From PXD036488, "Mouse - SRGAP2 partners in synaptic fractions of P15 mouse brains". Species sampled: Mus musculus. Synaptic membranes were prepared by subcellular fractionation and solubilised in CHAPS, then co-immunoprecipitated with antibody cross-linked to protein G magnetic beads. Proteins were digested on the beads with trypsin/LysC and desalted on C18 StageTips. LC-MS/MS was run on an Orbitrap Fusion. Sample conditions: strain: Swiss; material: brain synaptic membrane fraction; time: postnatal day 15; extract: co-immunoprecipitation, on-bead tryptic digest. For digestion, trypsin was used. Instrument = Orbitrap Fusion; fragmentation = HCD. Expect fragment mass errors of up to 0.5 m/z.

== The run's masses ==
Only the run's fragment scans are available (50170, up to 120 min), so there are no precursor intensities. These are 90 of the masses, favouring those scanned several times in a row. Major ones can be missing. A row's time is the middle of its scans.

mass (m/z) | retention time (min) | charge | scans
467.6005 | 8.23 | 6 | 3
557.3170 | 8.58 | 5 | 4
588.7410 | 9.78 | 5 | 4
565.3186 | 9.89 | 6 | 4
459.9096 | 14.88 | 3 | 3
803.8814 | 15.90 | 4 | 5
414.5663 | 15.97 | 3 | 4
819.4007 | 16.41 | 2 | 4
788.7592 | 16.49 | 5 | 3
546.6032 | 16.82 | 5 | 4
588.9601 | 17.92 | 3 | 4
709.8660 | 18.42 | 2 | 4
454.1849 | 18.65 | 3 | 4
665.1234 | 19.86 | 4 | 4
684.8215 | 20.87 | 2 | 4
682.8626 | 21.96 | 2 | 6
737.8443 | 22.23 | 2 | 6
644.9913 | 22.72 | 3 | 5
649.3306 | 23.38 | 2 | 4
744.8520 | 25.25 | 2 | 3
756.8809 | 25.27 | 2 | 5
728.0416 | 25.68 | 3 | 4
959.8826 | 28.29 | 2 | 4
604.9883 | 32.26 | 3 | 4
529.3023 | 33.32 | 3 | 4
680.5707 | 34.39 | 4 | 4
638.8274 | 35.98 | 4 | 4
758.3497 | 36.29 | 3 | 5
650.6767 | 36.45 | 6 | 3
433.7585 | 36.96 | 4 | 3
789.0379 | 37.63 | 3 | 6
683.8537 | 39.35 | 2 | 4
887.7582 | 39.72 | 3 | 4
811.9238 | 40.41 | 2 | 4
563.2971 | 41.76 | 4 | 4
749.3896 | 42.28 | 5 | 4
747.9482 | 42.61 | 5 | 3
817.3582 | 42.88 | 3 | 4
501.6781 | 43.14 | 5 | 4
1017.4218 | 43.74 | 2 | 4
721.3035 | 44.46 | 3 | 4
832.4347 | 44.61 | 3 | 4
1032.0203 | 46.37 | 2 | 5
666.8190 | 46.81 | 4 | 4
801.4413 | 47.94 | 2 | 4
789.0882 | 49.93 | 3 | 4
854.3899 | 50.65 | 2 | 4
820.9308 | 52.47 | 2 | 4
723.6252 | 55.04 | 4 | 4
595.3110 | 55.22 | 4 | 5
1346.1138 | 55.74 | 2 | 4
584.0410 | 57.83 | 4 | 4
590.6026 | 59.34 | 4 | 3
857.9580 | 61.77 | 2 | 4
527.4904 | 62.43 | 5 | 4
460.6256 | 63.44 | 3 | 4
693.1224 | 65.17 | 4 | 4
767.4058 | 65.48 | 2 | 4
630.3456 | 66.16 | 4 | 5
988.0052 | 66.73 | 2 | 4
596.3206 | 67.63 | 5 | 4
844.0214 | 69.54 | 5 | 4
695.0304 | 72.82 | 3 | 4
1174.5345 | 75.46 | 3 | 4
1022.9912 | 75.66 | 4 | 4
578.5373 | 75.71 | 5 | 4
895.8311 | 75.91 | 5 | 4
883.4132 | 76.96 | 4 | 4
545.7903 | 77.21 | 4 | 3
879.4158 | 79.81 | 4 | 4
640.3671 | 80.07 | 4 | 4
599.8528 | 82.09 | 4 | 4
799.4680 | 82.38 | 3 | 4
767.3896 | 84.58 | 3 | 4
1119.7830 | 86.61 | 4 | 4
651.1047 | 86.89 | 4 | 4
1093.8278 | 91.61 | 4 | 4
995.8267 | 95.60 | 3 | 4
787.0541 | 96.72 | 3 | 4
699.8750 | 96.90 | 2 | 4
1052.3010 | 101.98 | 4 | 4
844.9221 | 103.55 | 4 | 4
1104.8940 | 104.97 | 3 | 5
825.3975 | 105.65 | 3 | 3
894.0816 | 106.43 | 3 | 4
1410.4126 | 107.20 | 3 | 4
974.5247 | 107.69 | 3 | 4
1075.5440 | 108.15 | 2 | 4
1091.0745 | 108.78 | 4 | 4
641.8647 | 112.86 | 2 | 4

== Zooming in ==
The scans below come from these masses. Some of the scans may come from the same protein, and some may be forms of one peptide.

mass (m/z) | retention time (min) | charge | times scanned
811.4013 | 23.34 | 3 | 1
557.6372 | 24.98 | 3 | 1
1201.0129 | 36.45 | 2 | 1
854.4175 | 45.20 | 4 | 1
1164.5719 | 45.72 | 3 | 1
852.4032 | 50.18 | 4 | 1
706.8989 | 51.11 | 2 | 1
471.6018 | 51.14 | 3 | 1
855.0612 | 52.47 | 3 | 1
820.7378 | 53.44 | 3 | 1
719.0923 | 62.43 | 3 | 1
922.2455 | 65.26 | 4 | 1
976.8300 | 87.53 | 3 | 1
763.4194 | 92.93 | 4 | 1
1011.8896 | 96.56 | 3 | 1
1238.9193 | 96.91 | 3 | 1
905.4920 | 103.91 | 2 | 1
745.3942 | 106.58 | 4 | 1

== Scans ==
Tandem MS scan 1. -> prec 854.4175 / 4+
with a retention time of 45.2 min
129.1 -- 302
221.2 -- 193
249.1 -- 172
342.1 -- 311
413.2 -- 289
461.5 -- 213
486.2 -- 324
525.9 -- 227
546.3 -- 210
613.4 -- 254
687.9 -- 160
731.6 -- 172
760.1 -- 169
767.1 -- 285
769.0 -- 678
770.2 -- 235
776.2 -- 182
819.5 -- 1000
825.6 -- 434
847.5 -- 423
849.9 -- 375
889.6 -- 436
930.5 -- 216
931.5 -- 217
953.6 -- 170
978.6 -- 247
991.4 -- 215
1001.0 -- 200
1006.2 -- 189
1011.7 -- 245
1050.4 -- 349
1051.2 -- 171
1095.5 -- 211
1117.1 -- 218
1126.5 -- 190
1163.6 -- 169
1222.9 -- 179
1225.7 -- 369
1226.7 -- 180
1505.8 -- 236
Ions assigned: y4 = 486.2, y11 = 1225.7, y11²⁺ = 613.4, y15²⁺ = 819.5, y21²⁺ = 1126.5, b8²⁺ = 461.5, b9 = 1050.4, b9²⁺ = 525.9, b10 = 1163.6, b14²⁺ = 769.0, b15²⁺ = 825.6, b16²⁺ = 889.6, b20²⁺ = 1095.5, y1-H2O = 129.1, parent-H2O⁴⁺ = 849.9, b9 M+1 = 1051.2, y11 M+1 = 1226.7
Match: ESVHMTVHELGSDNLQPEDAPAQDVTKPLEK 0.90

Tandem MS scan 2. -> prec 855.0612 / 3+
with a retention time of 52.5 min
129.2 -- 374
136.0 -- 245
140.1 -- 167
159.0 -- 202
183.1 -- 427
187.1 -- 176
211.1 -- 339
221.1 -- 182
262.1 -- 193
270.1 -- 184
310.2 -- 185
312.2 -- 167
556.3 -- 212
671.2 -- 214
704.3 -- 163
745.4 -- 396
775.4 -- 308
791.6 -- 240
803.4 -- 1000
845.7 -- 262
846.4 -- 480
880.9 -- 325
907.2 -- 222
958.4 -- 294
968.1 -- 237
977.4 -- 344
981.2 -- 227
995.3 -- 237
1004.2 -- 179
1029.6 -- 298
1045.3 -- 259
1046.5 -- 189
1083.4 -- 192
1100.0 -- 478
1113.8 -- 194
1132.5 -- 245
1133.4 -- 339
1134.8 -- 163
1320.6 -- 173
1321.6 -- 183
Ions assigned: y2 = 262.1, y6 = 745.4, y7 = 846.4, y8 = 977.4, y11 = 1320.6, y15²⁺ = 880.9, b6 = 704.3, b7 = 803.4, b9 = 1029.6, b17²⁺ = 958.4, a1 = 129.2, a7 = 775.4
Match: RDEESSVPETIDDLMTPEEKDK 0.90

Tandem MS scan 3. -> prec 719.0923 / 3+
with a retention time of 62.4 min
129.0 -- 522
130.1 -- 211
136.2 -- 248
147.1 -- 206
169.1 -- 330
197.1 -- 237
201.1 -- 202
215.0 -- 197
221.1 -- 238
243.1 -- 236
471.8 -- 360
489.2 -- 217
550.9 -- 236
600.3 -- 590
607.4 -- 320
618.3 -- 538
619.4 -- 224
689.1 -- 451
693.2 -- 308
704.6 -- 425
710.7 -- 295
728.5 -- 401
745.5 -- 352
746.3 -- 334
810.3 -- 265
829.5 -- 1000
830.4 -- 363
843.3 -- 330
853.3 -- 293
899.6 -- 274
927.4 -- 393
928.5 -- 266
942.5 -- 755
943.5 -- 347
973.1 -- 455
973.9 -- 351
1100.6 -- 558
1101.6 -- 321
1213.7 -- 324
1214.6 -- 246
Ions assigned: y1 = 147.1, y6 = 600.3, y7 = 728.5, y8 = 829.5, b9 = 843.3, b12 = 1100.6, b12²⁺ = 550.9, y1-H2O = 129.0, y2-NH3 = 201.1, b10²⁺ or y9²⁺ = 471.8, y12²⁺ or b13²⁺ = 607.4, y9 or b10 = 942.5, y12 or b13 = 1213.7, y8 M+1 = 830.4, b12 M+1 = 1101.6
Match: GFLRGVVGGVTGIITKPVEGAK 0.90

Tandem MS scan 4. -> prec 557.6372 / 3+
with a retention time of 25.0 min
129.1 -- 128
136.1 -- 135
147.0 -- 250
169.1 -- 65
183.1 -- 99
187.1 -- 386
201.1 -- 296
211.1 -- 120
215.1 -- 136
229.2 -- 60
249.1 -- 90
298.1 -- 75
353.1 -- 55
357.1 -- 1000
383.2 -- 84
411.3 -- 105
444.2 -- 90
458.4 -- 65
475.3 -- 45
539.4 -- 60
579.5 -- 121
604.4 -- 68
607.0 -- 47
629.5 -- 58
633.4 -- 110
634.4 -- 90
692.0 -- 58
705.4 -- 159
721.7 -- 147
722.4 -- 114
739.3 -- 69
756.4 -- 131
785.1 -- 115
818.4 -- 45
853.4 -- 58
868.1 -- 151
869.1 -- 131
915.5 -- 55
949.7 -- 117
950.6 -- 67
Ions assigned: y1 = 147.0, y4 = 475.3, y5 = 604.4, y6 = 705.4, y6²⁺ = 353.1, y7 = 818.4, y8 = 915.5, y11²⁺ = 629.5, y13²⁺ = 721.7, b2 = 229.2, b7 = 756.4, b8 = 853.4, y1-H2O = 129.1, b2-H2O = 211.1, b7-NH3 = 739.3, a2 = 201.1
Match: DLGQVKDPLTEAKEK 0.99

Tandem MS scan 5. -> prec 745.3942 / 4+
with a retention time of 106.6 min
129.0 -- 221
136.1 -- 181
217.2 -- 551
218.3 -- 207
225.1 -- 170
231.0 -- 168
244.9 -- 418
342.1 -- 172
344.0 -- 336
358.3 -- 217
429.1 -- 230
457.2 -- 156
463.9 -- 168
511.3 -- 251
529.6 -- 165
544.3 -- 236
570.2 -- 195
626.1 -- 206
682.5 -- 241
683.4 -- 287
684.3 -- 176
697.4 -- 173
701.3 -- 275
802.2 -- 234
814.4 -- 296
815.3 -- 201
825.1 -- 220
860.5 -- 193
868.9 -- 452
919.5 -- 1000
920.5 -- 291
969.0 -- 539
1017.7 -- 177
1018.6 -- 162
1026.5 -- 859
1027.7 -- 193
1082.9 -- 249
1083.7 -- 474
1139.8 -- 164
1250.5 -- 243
Ions assigned: y4 = 511.3, y9²⁺ = 544.3, y10 = 1250.5, y11²⁺ = 682.5, y14²⁺ = 868.9, y15²⁺ = 919.5, y16²⁺ = 969.0, y17²⁺ = 1026.5, y18²⁺ = 1082.9, y19²⁺ = 1139.8, b2 = 244.9, b3 = 358.3, b6 = 701.3, b7 = 814.4, y1-H2O = 129.0, b5-H2O = 570.2, b6-H2O = 683.4, a2 = 217.2, y5 or y10²⁺ = 626.1, Y immonium = 136.1, b7 M+1 = 815.3
Match: MLLTEILLDVTDEEIYYVAKDAHRK 0.99

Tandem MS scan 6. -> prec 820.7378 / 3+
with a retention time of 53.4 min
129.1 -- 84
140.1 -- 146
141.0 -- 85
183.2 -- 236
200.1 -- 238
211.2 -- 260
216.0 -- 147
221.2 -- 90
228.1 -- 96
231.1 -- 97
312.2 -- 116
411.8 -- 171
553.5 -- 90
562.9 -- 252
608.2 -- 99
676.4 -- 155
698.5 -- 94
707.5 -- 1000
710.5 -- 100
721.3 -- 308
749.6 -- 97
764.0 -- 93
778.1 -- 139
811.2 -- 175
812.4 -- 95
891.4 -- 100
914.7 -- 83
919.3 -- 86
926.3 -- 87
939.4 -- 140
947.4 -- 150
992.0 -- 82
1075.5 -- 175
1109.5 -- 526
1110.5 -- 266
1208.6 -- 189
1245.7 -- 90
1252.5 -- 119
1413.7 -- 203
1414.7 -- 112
Ions assigned: y8 = 939.4, y10 = 1109.5, y11 = 1208.6, b5 = 608.2, b6 = 721.3, b7²⁺ = 411.8, b10²⁺ = 562.9, b11 = 1252.5, b12²⁺ = 676.4, y1-H2O = 129.1, b8-H2O = 891.4, y7 or y15-H2O²⁺ = 811.2, y10 M+1 = 1110.5
Match: HQLNDITSQSQVGLQTFEATDK 0.90

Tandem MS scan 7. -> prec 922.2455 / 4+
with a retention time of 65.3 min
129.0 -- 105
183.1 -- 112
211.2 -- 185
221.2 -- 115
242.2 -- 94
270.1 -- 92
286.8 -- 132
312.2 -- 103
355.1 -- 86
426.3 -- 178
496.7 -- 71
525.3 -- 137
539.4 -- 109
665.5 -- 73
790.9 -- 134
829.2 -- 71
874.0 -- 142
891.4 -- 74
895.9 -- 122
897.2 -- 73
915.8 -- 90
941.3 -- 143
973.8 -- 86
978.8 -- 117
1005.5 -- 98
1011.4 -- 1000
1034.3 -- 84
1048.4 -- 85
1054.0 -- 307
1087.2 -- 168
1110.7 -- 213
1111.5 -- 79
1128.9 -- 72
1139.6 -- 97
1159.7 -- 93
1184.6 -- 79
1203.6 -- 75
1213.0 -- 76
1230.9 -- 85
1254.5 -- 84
Ions assigned: y5²⁺ = 286.8, y9²⁺ = 539.4, y15²⁺ = 895.9, y21²⁺ = 1213.0, y26³⁺ = 941.3, y28³⁺ = 1011.4, y29³⁺ = 1054.0, y31³⁺ = 1110.7, b2 = 129.0, b3 = 242.2, b4 = 355.1, b5 = 426.3, b6 = 525.3, b19²⁺ = 891.4, y27³⁺ or y8 = 978.8
Match: GALLAVKPLGPTAAFSASQIPSEREDVQYDLRGAR with an M+2 precursor 0.85

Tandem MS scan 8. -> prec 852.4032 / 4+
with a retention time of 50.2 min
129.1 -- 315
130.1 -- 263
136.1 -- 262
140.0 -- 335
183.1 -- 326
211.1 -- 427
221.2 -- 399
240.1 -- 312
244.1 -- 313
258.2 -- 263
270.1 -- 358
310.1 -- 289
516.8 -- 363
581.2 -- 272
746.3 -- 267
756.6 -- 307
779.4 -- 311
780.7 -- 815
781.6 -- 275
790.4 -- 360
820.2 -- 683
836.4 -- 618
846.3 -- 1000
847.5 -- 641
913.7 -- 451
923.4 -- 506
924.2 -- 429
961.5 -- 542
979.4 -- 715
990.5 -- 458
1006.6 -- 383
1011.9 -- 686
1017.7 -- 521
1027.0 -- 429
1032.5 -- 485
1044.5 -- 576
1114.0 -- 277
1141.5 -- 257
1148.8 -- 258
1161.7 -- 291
Ions assigned: y8 = 846.3, y9 = 961.5, y10 = 1032.5, y10²⁺ = 516.8, y11 = 1161.7, y11²⁺ = 581.2, b16²⁺ = 979.4, y1-H2O = 129.1, y2-NH3 = 258.2, b19-H2O²⁺ = 1114.0
Match: EM[Oxidation]NEFIHREQNSLSLLEASEADGDAVNDKK with an M+1 precursor 0.70; else EM[Oxidation]NEFIHREQN[Deamidated]SLSLLEASEADGDAVNDKK 0.15
The extra dalton could be deamidation or an isotope peak.

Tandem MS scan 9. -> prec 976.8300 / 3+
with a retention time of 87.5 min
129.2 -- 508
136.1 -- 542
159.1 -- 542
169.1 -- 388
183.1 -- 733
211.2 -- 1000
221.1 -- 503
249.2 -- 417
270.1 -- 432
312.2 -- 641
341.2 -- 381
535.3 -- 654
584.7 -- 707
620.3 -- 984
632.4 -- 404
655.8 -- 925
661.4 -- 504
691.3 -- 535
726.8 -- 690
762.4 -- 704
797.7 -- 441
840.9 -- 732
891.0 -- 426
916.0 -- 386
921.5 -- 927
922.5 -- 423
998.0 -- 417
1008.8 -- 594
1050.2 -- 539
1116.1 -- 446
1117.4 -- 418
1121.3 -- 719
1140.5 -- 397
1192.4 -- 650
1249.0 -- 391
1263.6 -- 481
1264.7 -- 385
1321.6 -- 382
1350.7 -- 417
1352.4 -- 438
Ions assigned: y7 = 661.4, y9 = 921.5, y10 = 1050.2, y11 = 1121.3, y12 = 1192.4, y13 = 1263.6, y13²⁺ = 632.4, b13²⁺ = 535.3, b15²⁺ = 620.3, b16²⁺ = 655.8, b17²⁺ = 691.3, b18²⁺ = 726.8, b19²⁺ = 762.4, b2 or y1-H2O = 129.2, Y immonium = 136.1, y9 M+1 = 922.5, y13 M+1 = 1264.7
Match: AGSREAAAAAAAAVAAAAAAAAAAEPYPASGTTK 0.90

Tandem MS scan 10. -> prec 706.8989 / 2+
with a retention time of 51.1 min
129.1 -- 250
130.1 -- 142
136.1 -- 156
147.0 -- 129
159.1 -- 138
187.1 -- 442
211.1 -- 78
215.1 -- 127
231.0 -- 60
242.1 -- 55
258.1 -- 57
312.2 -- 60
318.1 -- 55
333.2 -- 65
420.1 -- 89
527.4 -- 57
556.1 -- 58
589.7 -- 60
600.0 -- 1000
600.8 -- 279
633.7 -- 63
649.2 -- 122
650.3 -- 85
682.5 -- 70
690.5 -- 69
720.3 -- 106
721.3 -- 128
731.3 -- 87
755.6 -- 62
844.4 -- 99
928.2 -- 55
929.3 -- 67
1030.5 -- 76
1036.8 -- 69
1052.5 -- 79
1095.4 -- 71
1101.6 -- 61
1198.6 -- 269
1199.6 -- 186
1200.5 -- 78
Ions assigned: y1 = 147.0, y6 = 731.3, y7 = 844.4, y8 = 1030.5, y9 = 1101.6, y10 = 1198.6, y10²⁺ = 600.0, b2 = 215.1, b3 = 312.2, b6 = 682.5, y1-H2O = 129.1, y2-H2O = 258.1, a2 = 187.1, W immonium = 159.1, y10 M+1 = 1199.6
Match: TLPAWIREGLEK 0.99

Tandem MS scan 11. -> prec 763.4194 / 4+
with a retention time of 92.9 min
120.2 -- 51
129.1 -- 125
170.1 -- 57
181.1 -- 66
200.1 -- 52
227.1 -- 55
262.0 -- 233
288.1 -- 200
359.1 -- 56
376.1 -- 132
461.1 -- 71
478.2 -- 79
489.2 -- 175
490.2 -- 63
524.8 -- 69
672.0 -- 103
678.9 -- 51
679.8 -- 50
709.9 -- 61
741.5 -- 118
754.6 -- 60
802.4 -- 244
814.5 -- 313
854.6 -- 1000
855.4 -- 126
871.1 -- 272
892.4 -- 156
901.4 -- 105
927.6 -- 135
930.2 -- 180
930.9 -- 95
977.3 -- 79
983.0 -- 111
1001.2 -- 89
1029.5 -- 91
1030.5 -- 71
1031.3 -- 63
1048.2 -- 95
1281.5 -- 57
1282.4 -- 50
Ions assigned: y4 = 478.2, y7 = 802.4, y8 = 901.4, y9 = 1029.5, y12²⁺ = 672.0, y15²⁺ = 814.5, y20³⁺ = 741.5, y23²⁺ = 1281.5, y24³⁺ = 892.4, y25³⁺ = 930.2, b2 = 262.0, b3 = 376.1, b4 = 489.2, y1-H2O = 129.1, b3-NH3 = 359.1, b15²⁺ or y23³⁺ = 854.6, F immonium = 120.2, b4 M+1 = 490.2, y9 M+1 = 1030.5
Match: NM[Oxidation]NLPEIPRNINIGDISIKVPNLPSFK with an M+1 precursor 0.90

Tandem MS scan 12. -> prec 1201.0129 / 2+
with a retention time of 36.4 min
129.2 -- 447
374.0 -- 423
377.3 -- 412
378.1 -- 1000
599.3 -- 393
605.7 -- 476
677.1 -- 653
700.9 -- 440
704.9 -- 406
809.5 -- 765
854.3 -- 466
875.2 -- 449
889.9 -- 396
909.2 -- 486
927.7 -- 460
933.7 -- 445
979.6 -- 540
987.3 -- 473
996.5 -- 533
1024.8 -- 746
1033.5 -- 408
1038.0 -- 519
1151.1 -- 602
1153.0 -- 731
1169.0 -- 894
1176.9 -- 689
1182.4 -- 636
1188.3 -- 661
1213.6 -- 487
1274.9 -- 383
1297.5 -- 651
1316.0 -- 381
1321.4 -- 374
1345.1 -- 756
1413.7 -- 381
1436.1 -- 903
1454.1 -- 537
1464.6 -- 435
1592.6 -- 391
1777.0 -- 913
Ions assigned: y4 = 378.1, y7 = 677.1, y10 = 1033.5, y15 = 1592.6, b7 = 809.5, b10 = 1182.4, b11 = 1297.5, y1-H2O = 129.2
Match: SKFDSDEEDEDAENLEAVSSGK 0.90

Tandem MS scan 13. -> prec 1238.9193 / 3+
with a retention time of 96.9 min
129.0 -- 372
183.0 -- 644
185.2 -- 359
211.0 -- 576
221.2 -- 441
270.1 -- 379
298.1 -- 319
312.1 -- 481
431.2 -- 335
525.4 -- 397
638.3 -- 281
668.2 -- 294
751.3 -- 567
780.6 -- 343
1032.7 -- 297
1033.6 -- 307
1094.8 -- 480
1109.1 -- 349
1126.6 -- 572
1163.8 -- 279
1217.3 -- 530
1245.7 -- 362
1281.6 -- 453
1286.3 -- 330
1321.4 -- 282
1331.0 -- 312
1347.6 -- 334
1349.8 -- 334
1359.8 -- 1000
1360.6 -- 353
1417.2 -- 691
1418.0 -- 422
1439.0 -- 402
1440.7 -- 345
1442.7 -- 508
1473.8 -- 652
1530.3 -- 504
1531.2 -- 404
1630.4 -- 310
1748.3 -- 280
Ions assigned: y10 = 1032.7, y13 = 1347.6, y20²⁺ = 1109.1, y22²⁺ = 1217.3, y23²⁺ = 1281.6, y24²⁺ = 1331.0, y25²⁺ = 1359.8, y26²⁺ = 1417.2, y27²⁺ = 1473.8, y28²⁺ = 1530.3, y30²⁺ = 1630.4, b2 = 185.2, b3 = 298.1, y1-H2O = 129.0, b6-H2O = 525.4, b7-H2O = 638.3, a3 = 270.1
Match: ALLGTSLLLDGVESESDEEFFDAEDGDSQAARTVK 0.90

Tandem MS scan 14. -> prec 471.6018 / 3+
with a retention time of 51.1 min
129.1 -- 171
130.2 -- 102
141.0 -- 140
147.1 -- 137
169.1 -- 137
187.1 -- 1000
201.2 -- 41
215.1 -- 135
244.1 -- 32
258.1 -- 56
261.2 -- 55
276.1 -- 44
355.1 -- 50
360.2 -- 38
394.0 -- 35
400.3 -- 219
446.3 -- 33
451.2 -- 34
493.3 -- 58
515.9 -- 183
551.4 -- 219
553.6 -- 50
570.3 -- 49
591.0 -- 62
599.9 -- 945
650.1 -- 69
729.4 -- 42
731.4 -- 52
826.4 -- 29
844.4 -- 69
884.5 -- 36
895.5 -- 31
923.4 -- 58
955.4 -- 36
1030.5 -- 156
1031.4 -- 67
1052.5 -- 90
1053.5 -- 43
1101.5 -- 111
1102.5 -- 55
Same neutral mass as scan 10, at another charge and at about the same time. Recurring here: that scan's b2, y1, y6, y7, y8, y9 and y10²⁺.
Ions assigned: y1 = 147.1, y2 = 276.1, y4 = 446.3, y6 = 731.4, y7 = 844.4, y8 = 1030.5, y8²⁺ = 515.9, y9 = 1101.5, y9²⁺ = 551.4, y10²⁺ = 599.9, y10³⁺ = 400.3, b2 = 215.1, y1-H2O = 129.1, y2-H2O = 258.1, y7-H2O = 826.4, a2 = 187.1, y8 M+1 = 1031.4, y9 M+1 = 1102.5
Match: TLPAWIREGLEK 0.99

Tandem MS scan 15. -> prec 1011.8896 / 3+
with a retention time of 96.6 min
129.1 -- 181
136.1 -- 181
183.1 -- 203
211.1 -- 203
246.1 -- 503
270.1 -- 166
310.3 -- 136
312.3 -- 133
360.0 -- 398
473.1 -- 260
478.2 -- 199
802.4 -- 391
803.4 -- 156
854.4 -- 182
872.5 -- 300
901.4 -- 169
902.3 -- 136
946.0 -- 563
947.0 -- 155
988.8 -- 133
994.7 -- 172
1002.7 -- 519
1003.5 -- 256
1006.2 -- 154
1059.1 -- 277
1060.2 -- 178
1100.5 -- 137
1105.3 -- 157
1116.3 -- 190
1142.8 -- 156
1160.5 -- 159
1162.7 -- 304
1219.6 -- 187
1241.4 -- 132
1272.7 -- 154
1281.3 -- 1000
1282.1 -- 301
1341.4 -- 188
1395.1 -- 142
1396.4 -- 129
Ions assigned: y4 = 478.2, y7 = 802.4, y8 = 901.4, y10 = 1142.8, y23²⁺ = 1281.3, y25²⁺ = 1395.1, b2 = 246.1, b3 = 360.0, b4 = 473.1, b18²⁺ = 1002.7, y1-H2O = 129.1, y23-NH3²⁺ or y23-H2O²⁺ = 1272.7, y7 M+1 = 803.4
Match: NMNLPEIPRNINIGDISIKVPNLPSFK 0.90

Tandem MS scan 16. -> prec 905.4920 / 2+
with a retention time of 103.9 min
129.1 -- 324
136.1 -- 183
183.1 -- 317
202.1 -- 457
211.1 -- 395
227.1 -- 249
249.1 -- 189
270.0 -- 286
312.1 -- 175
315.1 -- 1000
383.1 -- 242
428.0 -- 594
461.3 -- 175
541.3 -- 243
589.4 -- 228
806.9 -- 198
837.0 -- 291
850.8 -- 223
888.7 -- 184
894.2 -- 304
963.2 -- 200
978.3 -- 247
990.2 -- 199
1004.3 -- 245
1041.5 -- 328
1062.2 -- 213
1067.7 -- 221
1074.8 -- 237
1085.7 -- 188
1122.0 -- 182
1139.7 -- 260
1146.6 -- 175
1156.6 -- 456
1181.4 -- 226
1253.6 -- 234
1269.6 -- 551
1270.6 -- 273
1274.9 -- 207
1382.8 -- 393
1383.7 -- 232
Ions assigned: y4 = 461.3, y5 = 589.4, y8 = 894.2, y9 = 1041.5, y10 = 1156.6, y11 = 1269.6, y12 = 1382.8, b2 = 202.1, b3 = 315.1, b4 = 428.0, b5 = 541.3, y1-H2O = 129.1, y11 M+1 = 1270.6, y12 M+1 = 1383.7
Match: SNLLILDFGTFQLNSK 0.99

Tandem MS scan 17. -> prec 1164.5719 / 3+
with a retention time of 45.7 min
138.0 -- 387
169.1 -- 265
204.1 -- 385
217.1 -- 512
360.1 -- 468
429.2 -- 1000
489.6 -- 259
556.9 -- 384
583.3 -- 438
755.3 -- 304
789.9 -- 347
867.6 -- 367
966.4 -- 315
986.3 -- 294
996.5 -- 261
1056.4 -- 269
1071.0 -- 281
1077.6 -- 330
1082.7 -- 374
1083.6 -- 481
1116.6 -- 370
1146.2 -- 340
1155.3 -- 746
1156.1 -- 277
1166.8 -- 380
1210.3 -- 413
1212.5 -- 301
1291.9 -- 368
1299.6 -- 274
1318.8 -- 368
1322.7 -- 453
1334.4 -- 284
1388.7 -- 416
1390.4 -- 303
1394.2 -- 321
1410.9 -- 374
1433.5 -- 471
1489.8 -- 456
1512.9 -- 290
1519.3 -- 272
Ions assigned: y4 = 429.2, y8 = 867.6, y11²⁺ = 583.3, y15²⁺ = 789.9, y23²⁺ = 1155.3, y26²⁺ = 1318.8, y29²⁺ = 1433.5, y30²⁺ = 1489.8, y33³⁺ = 1083.6, b8 = 755.3, b10-H2O = 966.4, a2 = 217.1
Match: IMPATLGATQAQPESSVGSSPSQTAVQVDSHPGQK 0.90

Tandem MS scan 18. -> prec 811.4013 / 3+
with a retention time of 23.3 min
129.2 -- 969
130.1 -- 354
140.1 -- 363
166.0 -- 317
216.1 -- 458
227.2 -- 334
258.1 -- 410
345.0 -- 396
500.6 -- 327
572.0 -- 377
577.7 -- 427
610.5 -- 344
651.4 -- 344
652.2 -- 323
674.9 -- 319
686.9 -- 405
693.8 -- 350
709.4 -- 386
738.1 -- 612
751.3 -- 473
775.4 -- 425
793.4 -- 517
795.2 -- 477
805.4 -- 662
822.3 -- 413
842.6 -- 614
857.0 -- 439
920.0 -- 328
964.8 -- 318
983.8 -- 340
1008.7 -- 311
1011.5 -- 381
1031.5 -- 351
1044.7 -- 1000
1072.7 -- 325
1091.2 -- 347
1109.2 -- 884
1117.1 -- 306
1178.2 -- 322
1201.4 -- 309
Ions assigned: y19²⁺ = 1031.5, b2 = 258.1, b12²⁺ = 651.4, b13²⁺ = 686.9, b15²⁺ = 822.3, b18²⁺ = 964.8, parent-H2O³⁺ = 805.4
Match: EQNSLSLLEASEADRDAVNDKK 0.45

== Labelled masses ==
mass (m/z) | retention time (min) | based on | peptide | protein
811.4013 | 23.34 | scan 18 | EQNSLSLLEASEADRDAVNDKK (only a guess) | Pnisr, if the peptide is right
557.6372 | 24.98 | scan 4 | DLGQVKDPLTEAKEK | Akap9
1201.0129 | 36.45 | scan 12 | SKFDSDEEDEDAENLEAVSSGK | Pnisr
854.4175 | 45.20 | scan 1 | ESVHMTVHELGSDNLQPEDAPAQDVTKPLEK | Akap9
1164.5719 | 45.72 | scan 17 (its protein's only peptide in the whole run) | IMPATLGATQAQPESSVGSSPSQTAVQVDSHPGQK | Bicral (rests on one peptide)
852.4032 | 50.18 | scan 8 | EM[Oxidation]NEFIHREQNSLSLLEASEADGDAVNDKK with an M+1 precursor (uncertain) | a variant or close relative of Pnisr, if the peptide is right
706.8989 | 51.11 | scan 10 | TLPAWIREGLEK | Pnisr
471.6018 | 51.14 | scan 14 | TLPAWIREGLEK | Pnisr
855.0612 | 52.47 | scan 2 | RDEESSVPETIDDLMTPEEKDK | Vps13c
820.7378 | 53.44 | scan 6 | HQLNDITSQSQVGLQTFEATDK | Akap9
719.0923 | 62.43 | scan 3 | GFLRGVVGGVTGIITKPVEGAK | Vps13c
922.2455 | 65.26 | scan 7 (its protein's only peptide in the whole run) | GALLAVKPLGPTAAFSASQIPSEREDVQYDLRGAR with an M+2 precursor | Pip5k1c (rests on one peptide)
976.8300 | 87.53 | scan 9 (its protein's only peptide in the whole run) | AGSREAAAAAAAAVAAAAAAAAAAEPYPASGTTK | Alkbh5 (rests on one peptide)
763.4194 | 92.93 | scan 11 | NM[Oxidation]NLPEIPRNINIGDISIKVPNLPSFK with an M+1 precursor | Ap3s1
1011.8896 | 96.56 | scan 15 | NMNLPEIPRNINIGDISIKVPNLPSFK | Ap3s1
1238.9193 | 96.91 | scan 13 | ALLGTSLLLDGVESESDEEFFDAEDGDSQAARTVK | Vps13c
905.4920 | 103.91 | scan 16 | SNLLILDFGTFQLNSK | Vps13c
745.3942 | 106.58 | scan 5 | MLLTEILLDVTDEEIYYVAKDAHRK | Pnisr

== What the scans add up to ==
- Scans 1, 4 and 6: 3 peptides of A-kinase anchor protein 9 (Akap9, Q70FJ1). These scans cover residues 1448-1469, 2408-2438 and 2635-2649 of its 3797 residues.
- Scans 2, 3, 13 and 16: 4 peptides of Intermembrane lipid transfer protein VPS13C (Vps13c, Q8BX70). These scans cover residues 485-506, 710-725, 858-892 and 3518-3539 of its 3748 residues.
- Scans 5, 10, 12 and 14: 3 peptides of Arginine/serine-rich protein PNISR (Pnisr, A2AJT4). These scans cover residues 231-242, 286-307 and 340-364 of its 805 residues. Scans 8 and 18 may belong here too.